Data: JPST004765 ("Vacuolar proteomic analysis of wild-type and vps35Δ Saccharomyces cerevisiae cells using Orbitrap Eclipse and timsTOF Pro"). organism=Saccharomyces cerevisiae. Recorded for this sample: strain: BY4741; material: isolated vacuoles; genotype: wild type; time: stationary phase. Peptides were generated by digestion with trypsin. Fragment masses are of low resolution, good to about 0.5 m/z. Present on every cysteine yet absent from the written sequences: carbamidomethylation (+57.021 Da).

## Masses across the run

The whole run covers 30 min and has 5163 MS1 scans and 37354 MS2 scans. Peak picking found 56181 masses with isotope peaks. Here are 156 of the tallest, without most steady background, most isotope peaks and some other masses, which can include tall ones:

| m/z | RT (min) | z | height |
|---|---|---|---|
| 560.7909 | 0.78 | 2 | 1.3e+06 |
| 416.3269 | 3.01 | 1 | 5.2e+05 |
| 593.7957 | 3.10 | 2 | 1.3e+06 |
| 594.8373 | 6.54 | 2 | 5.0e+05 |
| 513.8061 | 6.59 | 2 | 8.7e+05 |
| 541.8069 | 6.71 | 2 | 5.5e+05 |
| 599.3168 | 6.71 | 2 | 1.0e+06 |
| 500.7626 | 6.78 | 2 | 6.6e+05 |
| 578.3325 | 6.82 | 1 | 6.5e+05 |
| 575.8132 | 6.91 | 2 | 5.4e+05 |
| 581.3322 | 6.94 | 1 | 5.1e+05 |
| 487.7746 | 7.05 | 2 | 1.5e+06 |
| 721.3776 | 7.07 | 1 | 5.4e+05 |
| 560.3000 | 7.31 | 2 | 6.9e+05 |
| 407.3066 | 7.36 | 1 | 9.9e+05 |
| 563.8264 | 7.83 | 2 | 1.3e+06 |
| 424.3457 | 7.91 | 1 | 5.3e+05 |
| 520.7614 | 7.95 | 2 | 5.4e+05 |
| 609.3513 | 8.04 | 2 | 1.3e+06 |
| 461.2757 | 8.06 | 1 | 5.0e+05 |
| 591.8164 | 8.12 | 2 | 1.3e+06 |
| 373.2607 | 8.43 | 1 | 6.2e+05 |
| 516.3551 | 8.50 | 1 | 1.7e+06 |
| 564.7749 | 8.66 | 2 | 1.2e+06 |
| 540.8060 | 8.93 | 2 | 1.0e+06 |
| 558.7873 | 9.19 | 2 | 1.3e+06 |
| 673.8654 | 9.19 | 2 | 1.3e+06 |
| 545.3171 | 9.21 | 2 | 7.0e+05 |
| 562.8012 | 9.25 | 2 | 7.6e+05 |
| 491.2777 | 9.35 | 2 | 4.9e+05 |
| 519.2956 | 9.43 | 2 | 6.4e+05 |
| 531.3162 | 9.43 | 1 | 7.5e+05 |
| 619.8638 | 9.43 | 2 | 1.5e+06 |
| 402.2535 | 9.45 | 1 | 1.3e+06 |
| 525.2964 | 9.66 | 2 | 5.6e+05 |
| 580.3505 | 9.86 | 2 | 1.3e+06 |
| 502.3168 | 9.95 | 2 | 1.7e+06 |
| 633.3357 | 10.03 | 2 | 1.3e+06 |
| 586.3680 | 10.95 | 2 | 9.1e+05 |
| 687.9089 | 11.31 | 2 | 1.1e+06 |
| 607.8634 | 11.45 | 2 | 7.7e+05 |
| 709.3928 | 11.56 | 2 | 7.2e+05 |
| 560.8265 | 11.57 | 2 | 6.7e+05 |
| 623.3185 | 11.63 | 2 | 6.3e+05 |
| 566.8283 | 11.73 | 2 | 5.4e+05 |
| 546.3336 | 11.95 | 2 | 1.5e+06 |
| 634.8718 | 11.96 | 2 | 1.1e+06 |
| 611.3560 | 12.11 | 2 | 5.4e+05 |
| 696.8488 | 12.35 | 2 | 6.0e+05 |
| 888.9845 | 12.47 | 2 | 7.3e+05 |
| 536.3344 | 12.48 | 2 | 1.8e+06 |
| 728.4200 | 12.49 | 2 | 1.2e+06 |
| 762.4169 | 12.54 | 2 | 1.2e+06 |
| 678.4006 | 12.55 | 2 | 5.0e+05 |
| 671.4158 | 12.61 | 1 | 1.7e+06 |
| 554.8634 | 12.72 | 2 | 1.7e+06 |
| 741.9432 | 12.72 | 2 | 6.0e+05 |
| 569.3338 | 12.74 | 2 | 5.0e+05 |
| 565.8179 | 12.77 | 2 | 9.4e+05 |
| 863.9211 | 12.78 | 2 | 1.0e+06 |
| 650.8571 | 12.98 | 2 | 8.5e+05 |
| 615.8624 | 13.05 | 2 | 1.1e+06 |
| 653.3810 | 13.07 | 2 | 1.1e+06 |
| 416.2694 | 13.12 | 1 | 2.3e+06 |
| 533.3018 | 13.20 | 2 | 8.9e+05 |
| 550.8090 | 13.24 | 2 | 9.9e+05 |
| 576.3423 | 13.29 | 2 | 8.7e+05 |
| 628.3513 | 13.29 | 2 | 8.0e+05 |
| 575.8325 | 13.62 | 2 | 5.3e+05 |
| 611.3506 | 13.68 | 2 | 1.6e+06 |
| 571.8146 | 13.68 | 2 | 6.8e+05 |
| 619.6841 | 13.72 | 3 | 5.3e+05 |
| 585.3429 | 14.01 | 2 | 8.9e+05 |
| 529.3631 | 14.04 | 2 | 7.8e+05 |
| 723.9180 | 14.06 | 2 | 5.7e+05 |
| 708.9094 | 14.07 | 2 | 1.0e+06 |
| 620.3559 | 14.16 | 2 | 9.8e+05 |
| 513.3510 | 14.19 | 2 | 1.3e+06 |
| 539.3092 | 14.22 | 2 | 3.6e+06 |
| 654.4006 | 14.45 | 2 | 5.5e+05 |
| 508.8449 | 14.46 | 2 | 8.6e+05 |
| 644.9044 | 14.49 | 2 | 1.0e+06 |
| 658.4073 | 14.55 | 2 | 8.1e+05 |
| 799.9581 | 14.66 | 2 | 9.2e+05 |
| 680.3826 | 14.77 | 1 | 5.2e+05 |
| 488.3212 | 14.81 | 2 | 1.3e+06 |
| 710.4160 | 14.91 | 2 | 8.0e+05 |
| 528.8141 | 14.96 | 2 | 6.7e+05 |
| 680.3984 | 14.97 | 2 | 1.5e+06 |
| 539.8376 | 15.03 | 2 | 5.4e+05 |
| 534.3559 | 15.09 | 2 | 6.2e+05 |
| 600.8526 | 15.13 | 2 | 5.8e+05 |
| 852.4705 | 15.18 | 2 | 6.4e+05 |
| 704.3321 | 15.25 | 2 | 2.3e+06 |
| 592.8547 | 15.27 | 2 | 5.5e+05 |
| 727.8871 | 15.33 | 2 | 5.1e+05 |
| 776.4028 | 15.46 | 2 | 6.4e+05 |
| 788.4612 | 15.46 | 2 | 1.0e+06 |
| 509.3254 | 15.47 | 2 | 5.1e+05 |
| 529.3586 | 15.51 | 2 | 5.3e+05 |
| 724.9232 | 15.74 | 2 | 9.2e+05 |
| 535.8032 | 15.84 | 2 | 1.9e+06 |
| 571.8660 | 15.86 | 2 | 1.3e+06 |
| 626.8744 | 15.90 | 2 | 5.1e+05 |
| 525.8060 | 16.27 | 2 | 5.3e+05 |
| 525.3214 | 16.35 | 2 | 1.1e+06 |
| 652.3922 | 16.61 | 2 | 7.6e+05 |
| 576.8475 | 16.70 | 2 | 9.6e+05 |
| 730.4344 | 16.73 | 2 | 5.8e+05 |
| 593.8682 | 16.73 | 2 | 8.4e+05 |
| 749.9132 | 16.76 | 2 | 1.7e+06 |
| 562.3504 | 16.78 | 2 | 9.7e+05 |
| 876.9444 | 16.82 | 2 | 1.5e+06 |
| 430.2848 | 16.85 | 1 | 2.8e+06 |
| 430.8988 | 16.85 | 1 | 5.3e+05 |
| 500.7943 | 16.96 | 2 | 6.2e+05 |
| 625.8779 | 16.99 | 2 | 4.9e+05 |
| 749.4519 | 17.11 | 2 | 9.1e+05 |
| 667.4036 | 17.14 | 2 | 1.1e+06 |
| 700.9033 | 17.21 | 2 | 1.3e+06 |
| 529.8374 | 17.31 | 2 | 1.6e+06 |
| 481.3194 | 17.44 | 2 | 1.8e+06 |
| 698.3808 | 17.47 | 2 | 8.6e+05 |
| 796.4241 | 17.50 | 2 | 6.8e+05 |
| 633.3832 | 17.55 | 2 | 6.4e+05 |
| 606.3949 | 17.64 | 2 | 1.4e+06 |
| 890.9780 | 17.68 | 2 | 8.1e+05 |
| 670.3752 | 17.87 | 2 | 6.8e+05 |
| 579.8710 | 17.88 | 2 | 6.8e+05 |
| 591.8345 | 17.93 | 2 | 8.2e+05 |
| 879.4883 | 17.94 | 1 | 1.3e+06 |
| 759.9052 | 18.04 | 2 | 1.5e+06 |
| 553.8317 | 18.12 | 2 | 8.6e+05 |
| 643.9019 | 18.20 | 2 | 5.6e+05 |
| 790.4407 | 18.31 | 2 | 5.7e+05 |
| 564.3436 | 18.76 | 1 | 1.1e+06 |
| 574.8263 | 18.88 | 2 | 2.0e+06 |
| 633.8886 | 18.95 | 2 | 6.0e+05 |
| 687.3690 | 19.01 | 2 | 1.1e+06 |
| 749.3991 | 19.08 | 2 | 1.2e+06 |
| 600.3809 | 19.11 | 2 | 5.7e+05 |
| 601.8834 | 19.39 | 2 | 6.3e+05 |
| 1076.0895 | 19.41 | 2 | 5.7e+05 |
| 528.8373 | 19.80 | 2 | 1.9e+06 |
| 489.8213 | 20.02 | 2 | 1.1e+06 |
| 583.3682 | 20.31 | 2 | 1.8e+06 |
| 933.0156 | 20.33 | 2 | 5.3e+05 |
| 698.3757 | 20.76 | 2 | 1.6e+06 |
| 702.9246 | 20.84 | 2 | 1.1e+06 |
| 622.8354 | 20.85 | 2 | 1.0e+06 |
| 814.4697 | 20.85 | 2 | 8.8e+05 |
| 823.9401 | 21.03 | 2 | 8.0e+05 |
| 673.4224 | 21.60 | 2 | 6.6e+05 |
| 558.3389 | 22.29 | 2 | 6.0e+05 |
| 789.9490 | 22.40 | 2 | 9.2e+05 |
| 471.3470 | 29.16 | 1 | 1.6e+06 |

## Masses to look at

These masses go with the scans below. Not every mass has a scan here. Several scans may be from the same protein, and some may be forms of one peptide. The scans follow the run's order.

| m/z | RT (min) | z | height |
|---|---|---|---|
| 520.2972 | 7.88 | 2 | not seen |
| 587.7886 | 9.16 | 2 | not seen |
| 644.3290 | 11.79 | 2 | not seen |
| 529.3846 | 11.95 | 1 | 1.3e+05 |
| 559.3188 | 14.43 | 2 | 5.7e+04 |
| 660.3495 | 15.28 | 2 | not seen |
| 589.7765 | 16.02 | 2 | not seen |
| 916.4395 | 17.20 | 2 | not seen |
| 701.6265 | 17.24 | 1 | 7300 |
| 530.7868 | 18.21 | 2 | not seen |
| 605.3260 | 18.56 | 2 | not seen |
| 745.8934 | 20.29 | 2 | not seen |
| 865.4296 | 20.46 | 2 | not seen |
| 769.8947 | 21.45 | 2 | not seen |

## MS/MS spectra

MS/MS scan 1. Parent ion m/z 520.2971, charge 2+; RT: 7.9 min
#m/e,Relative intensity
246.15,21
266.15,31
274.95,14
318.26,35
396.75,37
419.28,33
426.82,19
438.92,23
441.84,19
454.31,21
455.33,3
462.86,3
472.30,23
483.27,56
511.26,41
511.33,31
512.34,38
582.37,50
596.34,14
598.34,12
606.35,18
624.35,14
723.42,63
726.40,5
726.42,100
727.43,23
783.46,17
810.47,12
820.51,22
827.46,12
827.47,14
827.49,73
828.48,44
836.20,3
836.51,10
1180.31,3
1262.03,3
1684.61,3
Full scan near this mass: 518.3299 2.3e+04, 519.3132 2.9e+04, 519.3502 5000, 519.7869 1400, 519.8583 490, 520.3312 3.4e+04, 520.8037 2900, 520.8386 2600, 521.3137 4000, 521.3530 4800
Assignments: 726.42 y8; 827.49 y9; 723.42 b8; 582.37 y6; 828.48 y9+i; 727.43 y8+i; 454.31 y4; 810.47 y9-NH3; 836.51 b9; 455.33 y4+i
Peptide: VITGSAGHIGK - 99%

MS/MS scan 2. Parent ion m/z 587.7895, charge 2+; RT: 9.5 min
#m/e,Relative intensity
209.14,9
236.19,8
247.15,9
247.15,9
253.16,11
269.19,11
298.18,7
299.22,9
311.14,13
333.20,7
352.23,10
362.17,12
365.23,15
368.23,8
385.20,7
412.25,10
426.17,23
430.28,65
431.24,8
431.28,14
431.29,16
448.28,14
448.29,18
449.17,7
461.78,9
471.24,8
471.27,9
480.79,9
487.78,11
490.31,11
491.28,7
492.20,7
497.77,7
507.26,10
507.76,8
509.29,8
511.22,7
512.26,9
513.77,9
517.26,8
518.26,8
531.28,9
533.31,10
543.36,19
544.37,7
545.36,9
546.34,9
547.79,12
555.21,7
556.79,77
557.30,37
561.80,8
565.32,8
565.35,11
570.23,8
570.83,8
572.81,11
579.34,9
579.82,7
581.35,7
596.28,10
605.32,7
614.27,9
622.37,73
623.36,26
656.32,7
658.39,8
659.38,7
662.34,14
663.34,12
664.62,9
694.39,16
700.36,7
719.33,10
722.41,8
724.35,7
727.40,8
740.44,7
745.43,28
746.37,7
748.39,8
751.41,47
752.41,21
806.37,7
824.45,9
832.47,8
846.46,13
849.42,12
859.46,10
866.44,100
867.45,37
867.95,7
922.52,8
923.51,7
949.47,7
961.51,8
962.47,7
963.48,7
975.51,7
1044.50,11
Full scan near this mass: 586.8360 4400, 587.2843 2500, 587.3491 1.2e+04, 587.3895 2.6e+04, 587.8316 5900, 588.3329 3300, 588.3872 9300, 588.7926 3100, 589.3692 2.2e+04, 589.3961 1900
Assignments: 430.28 y4 or b4; 745.43 y7; 543.36 y5; 1044.50 y10-NH3; 487.78 y9²⁺; 412.25 b4-H2O or y4-H2O; 859.46 y8; 824.45 b8-H2O; 531.28 y10²⁺; 614.27 b6-H2O; 517.26 b5; 727.40 b7-H2O or y7-H2O; 658.39 y6; 544.37 y5+i; 298.18 b3-H2O; 746.37 y7+i; 333.20 y3
Peptide: LSDNSDIPSAR - 90%

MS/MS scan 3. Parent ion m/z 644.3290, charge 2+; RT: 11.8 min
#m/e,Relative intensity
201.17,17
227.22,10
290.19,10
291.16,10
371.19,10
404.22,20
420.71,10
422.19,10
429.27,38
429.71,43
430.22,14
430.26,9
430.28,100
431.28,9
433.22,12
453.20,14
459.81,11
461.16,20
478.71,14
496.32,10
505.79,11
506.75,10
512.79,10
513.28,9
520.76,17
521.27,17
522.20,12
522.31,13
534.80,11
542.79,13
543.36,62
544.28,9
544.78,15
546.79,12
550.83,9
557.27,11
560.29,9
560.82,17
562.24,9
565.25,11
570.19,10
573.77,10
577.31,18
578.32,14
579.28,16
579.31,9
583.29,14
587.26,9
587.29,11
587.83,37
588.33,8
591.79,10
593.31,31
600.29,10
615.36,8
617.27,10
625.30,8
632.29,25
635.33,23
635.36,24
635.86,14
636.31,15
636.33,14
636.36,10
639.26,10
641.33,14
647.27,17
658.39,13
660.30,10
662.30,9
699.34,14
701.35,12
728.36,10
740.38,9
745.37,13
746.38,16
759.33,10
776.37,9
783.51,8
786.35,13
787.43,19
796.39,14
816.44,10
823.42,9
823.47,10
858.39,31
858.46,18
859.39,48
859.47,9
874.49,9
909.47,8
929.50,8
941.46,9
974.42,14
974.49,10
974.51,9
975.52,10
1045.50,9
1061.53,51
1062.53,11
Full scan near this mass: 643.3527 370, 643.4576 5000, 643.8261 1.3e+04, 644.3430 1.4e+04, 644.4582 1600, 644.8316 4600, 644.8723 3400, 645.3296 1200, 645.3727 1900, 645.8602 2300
Against scan 2, this peptide measures about 113.08 Da heavier. Shared peaks include scan 2's y5, y6 and y8. Shifted by that mass, divided by the ion's charge: that scan's y10²⁺ to 587.83 (y11²⁺ here).
Assignments: 430.28 y4; 543.36 y5; 1061.53 y10; 859.39 y8; 429.27 b4; 587.83 y11²⁺; 858.39 b8; 635.36 p-H2O²⁺; 641.33 y6-NH3; 974.42 y9; 745.37 y7 or b7; 658.39 y6; 1062.53 y10+i; 728.36 b7-NH3 or y7-NH3; 227.22 b2; 431.28 y4+i; 544.28 y5+i
Peptide: ILSDNSDIPSAR - 99%

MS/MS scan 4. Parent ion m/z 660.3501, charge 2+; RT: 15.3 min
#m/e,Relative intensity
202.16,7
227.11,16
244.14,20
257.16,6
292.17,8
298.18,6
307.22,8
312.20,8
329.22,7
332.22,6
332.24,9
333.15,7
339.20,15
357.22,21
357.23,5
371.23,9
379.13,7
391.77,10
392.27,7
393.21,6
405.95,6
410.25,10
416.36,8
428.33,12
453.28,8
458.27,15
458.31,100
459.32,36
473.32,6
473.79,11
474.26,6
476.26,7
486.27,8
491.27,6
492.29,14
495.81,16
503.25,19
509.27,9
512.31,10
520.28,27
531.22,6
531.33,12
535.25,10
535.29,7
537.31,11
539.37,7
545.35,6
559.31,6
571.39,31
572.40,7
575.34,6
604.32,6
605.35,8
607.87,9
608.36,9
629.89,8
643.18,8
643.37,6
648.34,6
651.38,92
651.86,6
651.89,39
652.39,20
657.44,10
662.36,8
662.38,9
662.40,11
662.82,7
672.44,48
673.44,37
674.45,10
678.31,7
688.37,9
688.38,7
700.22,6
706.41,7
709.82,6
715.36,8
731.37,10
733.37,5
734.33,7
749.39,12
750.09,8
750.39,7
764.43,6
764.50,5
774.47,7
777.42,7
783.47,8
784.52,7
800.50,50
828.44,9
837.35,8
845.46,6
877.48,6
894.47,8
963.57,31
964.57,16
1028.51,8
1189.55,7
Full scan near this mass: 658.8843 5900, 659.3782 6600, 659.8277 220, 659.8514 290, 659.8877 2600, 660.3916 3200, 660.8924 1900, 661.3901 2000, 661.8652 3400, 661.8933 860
Assignments: 458.31 y4; 651.38 p-H2O²⁺; 800.50 y7; 672.44 y6; 459.32 y4+i; 571.39 y5; 963.57 y8; 520.28 b4; 357.22 b3; 244.14 b2; 503.25 b4-NH3; 227.11 b2-NH3; 964.57 y8+i; 339.20 b3-H2O; 492.29 a4; 749.39 b6; 731.37 b6-H2O; 783.47 y7-NH3; 329.22 a3; 572.40 y5+i; 648.34 b5; 845.46 b7-NH3
Peptide: QDIYQTLPVSR - 99%

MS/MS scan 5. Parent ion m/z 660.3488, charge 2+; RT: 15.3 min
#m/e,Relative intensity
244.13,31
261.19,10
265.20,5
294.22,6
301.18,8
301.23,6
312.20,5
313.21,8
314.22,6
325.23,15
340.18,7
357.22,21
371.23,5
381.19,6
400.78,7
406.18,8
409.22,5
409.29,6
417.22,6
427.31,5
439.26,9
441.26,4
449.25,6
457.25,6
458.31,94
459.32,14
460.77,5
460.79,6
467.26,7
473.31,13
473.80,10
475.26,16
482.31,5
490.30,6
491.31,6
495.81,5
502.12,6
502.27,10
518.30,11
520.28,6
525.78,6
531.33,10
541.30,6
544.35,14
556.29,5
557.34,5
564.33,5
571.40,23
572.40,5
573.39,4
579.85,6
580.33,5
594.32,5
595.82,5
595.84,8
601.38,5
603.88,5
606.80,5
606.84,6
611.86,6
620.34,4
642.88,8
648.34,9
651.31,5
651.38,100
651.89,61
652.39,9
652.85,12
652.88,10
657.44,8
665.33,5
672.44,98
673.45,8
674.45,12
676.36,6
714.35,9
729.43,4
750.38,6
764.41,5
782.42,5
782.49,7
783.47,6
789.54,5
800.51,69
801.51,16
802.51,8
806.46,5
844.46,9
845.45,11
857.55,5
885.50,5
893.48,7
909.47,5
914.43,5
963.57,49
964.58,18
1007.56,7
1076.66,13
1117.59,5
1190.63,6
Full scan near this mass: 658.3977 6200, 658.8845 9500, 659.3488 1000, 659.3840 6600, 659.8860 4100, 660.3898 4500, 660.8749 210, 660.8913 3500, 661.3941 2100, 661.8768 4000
Same precursor as scan 4 and at about the same time. Recurring here: that scan's b3, b4, b5, y4, y5, y6, y7 and y8.
Assignments: 651.38 p-H2O²⁺; 672.44 y6; 458.31 y4; 800.51 y7; 963.57 y8; 244.13 b2; 571.40 y5; 357.22 b3; 964.58 y8+i; 801.51 y7+i; 459.32 y4+i; 473.31 y8-H2O²⁺; 1076.66 y9; 845.45 b7-NH3; 502.27 b4-H2O; 648.34 b5; 844.46 b7-H2O; 673.45 y6+i; 782.49 y7-H2O; 340.18 b3-NH3; 520.28 b4; 572.40 y5+i; 1117.59 a10; 441.26 y4-NH3; 620.34 a5
Peptide: QDIYQTLPVSR - 99%

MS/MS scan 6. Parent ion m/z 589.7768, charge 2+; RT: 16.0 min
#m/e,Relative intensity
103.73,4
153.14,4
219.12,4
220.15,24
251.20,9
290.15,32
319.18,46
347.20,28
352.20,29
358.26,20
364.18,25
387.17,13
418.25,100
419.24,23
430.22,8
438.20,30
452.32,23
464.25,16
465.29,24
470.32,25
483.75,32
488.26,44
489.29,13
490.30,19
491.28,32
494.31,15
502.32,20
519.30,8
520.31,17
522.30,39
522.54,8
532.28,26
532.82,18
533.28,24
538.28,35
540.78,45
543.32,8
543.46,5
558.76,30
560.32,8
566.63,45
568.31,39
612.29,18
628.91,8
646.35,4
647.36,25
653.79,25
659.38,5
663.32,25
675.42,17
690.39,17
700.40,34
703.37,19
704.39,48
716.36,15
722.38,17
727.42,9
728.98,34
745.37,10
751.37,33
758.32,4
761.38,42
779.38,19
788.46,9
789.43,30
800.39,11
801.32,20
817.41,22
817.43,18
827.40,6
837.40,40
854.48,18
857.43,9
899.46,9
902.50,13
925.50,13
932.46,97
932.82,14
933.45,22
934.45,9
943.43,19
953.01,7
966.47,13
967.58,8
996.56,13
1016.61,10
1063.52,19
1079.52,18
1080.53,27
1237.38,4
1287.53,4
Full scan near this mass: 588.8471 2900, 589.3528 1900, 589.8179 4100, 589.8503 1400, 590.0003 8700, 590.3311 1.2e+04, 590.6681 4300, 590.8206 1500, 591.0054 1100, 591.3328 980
Assignments: 418.25 y3; 932.46 y8; 319.18 y2; 761.38 b7; 352.20 y6²⁺; 533.28 y4 or b5; 419.24 y3+i; 817.41 y7; 703.37 y6; 1079.52 y9; 800.39 y7-NH3; 219.12 a2
Peptide: VFDNGIDVHY - 99%

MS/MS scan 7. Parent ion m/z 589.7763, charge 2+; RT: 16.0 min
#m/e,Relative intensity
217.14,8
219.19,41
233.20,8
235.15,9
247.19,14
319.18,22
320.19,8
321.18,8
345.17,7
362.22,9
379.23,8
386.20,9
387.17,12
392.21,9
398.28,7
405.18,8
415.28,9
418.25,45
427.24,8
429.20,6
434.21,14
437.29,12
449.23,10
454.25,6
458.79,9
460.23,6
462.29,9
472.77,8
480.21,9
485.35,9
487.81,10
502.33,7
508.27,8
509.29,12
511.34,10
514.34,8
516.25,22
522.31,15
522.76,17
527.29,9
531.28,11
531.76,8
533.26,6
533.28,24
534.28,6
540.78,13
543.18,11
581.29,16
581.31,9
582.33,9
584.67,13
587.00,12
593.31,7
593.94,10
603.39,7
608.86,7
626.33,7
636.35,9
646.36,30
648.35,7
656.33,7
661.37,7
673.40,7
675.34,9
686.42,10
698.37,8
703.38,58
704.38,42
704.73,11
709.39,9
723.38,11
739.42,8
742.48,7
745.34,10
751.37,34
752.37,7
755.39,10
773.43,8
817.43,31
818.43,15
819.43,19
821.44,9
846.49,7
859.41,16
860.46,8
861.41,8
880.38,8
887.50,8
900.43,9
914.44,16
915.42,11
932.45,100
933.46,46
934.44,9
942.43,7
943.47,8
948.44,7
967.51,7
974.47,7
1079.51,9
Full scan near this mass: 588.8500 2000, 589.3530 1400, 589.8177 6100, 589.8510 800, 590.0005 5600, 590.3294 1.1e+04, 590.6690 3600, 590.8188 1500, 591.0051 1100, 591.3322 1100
The same precursor as scan 6 and at about the same time. Recurring here: scan 6's y2, y3, y6, y7, y8 and y9.
Assignments: 932.45 y8; 703.38 y6; 933.46 y8+i; 418.25 y3; 219.19 a2; 817.43 y7; 646.36 y5 or b6; 533.28 y4 or b5; 319.18 y2; 516.25 b5-NH3 or y4-NH3; 914.44 y8-H2O; 818.43 y7+i; 247.19 b2; 362.22 b3; 1079.51 y9; 860.46 b8
Peptide: VFDNGIDVHY - 99%

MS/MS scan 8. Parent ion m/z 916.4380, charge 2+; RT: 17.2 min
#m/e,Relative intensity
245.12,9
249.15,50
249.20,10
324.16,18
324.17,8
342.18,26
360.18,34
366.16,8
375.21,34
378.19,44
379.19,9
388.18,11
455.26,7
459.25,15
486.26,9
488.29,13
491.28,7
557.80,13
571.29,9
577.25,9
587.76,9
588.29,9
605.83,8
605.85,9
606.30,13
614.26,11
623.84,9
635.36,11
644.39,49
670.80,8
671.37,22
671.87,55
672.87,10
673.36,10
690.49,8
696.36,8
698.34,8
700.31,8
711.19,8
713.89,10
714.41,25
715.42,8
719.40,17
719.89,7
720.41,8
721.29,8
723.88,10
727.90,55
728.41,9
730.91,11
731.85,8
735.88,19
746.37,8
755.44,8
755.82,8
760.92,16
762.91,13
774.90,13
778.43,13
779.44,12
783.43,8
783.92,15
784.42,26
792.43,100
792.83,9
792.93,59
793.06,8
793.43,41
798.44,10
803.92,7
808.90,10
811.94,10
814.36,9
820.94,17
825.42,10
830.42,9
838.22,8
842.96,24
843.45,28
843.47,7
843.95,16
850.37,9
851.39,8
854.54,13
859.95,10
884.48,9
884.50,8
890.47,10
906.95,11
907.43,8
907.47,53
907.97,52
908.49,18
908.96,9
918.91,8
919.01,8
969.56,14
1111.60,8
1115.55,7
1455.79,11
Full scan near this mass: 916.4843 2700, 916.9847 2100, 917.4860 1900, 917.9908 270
Assignments: 792.43 b13²⁺; 727.90 b12²⁺; 907.47 p-H2O²⁺; 249.15 y2; 644.39 b5; 378.19 y3; 360.18 y3-H2O; 375.21 b3; 969.56 b8; 488.29 b4; 854.54 b7; 606.30 y5; 588.29 y5-H2O; 379.19 y3+i; 491.28 y4
Peptide: NLM[Oxidation]IRPLDEQDIETE - 99%

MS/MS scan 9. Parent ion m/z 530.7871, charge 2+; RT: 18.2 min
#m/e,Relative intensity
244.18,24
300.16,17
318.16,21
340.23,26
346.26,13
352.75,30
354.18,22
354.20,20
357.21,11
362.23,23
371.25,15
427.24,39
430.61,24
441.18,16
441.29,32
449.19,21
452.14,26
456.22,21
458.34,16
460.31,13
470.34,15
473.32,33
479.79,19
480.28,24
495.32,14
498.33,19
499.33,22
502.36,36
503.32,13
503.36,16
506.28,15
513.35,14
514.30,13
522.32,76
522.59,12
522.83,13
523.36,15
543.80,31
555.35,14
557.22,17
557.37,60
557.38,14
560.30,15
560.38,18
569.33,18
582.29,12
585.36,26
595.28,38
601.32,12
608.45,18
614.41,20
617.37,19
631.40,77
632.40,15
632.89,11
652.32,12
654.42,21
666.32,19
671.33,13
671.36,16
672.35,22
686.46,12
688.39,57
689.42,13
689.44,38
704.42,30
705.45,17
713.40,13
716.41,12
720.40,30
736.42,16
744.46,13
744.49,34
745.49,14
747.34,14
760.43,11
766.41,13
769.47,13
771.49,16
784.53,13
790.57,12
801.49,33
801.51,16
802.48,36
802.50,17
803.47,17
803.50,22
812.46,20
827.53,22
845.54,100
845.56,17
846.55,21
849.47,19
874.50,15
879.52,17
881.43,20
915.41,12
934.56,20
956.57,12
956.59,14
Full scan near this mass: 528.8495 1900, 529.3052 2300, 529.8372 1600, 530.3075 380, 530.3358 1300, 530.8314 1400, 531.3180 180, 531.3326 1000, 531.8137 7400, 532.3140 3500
Assignments: -
Peptide: not identified

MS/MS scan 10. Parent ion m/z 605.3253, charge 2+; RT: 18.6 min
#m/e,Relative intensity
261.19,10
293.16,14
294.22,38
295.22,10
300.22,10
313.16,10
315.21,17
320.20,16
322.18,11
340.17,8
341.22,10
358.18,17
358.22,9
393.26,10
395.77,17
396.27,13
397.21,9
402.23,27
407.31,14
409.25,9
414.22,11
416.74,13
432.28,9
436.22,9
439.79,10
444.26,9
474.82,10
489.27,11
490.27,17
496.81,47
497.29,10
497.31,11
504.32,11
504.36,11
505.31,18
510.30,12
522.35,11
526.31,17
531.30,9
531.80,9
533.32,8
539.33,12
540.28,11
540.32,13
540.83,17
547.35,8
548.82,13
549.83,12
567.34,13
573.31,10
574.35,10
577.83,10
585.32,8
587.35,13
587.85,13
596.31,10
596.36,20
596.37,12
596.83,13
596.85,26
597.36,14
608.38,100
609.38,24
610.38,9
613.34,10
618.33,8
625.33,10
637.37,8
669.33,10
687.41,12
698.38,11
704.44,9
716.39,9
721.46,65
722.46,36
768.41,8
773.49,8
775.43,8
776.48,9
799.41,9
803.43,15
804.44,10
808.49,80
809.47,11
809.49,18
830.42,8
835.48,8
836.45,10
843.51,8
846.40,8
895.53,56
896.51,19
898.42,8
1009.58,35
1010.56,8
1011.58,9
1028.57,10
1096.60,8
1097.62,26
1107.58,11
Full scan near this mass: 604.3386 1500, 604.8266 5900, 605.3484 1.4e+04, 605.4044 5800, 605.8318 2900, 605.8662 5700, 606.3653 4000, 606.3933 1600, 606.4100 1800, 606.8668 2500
Assignments: 608.38 y5; 808.49 y7; 721.46 y6; 895.53 y8; 294.22 y2; 722.46 y6+i; 1009.58 y9; 402.23 b4; 609.38 y5+i; 596.36 p-H2O²⁺; 896.51 y8+i; 315.21 b3; 803.43 b8; 407.31 y3; 809.47 y7+i; 504.36 y4-NH3; 489.27 b5; 804.44 b8+i; 704.44 y6-NH3; 1010.56 y9+i; 585.32 b6-NH3; 1096.60 y10
Peptide: LSNSSLSNLFK - 99%

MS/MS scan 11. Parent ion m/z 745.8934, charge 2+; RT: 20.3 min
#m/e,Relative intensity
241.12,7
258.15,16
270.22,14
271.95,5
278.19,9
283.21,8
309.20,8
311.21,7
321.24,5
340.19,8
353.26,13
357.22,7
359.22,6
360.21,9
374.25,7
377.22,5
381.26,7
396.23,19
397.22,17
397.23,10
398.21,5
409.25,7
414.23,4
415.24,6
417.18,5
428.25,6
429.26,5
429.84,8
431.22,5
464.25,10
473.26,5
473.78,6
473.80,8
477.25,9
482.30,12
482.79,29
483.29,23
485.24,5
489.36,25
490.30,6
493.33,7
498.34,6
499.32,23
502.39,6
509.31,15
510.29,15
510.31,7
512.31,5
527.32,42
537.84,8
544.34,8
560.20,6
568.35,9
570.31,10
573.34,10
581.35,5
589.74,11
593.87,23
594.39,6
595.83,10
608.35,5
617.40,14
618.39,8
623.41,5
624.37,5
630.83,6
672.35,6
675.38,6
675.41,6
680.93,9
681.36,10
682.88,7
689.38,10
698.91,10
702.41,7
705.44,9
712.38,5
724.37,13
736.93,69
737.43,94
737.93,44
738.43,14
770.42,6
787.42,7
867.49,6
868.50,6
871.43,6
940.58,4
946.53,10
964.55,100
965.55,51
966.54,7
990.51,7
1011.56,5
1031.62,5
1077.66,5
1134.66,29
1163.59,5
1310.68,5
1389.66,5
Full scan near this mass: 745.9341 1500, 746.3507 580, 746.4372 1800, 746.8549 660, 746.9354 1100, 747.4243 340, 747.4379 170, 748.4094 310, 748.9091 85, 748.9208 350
Assignments: 964.55 y8; 736.93 p-H2O²⁺; 965.55 y8+i; 527.32 b5; 1134.66 y10; 482.79 y8²⁺; 499.32 a5; 396.23 b4-H2O; 258.15 b2; 509.31 b5-H2O; 617.40 y5; 946.53 y8-H2O; 340.19 b3-NH3; 787.42 b7; 241.12 b2-NH3; 770.42 b7-NH3; 867.49 y7; 1077.66 y9; 624.37 b6; 414.23 b4
Peptide: QEVGLPYSELLSR - 99%

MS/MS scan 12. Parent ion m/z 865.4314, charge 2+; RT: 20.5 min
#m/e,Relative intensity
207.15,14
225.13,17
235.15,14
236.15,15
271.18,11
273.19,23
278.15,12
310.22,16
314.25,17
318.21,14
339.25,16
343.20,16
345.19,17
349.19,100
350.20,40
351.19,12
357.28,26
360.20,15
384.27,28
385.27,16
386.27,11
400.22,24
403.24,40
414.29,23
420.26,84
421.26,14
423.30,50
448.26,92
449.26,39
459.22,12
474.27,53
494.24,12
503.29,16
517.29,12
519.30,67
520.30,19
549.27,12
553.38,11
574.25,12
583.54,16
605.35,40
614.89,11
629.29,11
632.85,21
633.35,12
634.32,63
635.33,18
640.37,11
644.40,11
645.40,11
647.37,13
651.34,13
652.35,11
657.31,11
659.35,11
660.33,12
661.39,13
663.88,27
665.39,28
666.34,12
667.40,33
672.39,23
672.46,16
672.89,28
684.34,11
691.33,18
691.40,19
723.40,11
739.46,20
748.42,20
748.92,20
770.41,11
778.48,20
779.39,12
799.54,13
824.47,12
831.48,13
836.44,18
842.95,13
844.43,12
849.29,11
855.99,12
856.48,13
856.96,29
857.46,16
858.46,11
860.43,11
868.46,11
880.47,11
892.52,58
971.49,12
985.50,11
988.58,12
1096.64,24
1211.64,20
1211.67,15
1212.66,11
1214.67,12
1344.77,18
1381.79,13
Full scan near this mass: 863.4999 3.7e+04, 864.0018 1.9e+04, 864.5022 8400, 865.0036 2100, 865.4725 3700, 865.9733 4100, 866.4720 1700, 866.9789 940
Assignments: 349.19 b3; 448.26 b4; 420.26 a4; 519.30 b5; 634.32 b6; 892.52 y7; 423.30 y3; 665.39 y5; 1096.64 y9; 1211.64 y10; 748.42 y13²⁺; 778.48 y6; 520.30 b5+i; 635.33 b6+i; 691.33 b7; 310.22 y2; 235.15 b2; 207.15 a2; 647.37 y5-H2O; 856.48 p-H2O²⁺; 1381.79 y12; 779.39 y6+i; 666.34 y5+i
Peptide: AYNVADGFNLNQLYK - 99%

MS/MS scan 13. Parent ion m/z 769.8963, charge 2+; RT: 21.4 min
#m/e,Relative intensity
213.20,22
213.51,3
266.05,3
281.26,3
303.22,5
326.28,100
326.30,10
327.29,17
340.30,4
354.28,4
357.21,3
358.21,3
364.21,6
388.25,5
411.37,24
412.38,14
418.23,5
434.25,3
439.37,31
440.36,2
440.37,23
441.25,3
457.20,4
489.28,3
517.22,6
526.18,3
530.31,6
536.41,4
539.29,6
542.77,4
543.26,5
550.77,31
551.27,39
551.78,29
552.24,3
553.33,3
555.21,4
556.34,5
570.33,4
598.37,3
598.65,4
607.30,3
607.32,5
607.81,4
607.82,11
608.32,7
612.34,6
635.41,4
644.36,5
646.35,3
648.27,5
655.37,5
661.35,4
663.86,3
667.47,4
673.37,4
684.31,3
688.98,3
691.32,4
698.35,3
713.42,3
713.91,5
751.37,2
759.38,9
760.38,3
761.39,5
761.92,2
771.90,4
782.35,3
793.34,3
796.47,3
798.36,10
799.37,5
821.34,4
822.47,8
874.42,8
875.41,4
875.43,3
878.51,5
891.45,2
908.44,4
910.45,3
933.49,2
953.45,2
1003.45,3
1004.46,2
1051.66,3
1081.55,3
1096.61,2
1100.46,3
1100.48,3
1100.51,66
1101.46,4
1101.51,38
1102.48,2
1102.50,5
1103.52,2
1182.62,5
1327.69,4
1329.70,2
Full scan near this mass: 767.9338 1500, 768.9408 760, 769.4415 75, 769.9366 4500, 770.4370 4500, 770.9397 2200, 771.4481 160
Assignments: 326.28 b3; 1100.51 y9; 439.37 b4; 550.77 y9²⁺; 411.37 a4; 213.20 b2; 759.38 y6; 874.42 y7; 530.31 y4; 303.22 y2; 644.36 y5; 875.41 y7+i; 536.41 b5; 1101.46 y9+i; 1003.45 y8; 760.38 y6+i; 440.36 b4+i; 1004.46 y8+i
Peptide: LVLIPEDDNLNHF - 99%

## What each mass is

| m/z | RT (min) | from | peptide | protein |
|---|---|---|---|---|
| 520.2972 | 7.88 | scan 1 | VITGSAGHIGK | TOR2 |
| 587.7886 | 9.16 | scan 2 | LSDNSDIPSAR | RMD8 |
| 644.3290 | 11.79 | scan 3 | ILSDNSDIPSAR | RMD8 |
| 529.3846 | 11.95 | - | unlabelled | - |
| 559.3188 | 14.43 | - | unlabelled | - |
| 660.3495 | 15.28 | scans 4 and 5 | QDIYQTLPVSR | SFT2 |
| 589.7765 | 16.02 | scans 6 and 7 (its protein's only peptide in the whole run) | VFDNGIDVHY | YDR387C (rests on one peptide) |
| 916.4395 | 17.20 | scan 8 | NLM[Oxidation]IRPLDEQDIETE | RMD8 |
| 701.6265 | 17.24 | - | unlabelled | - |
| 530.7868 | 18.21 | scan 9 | unlabelled | - |
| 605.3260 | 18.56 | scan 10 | LSNSSLSNLFK | PCT1 |
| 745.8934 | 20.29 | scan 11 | QEVGLPYSELLSR | SUI3 |
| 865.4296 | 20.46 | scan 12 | AYNVADGFNLNQLYK | RMD8 |
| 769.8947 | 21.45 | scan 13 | LVLIPEDDNLNHF | RMD8 |

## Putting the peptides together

- Scans 2, 3, 8, 12 and 13: 5 peptides of Sporulation protein RMD8 (RMD8, P43620). These scans cover residues 90-101, 141-153, 193-207 and 459-473 of its 662 residues.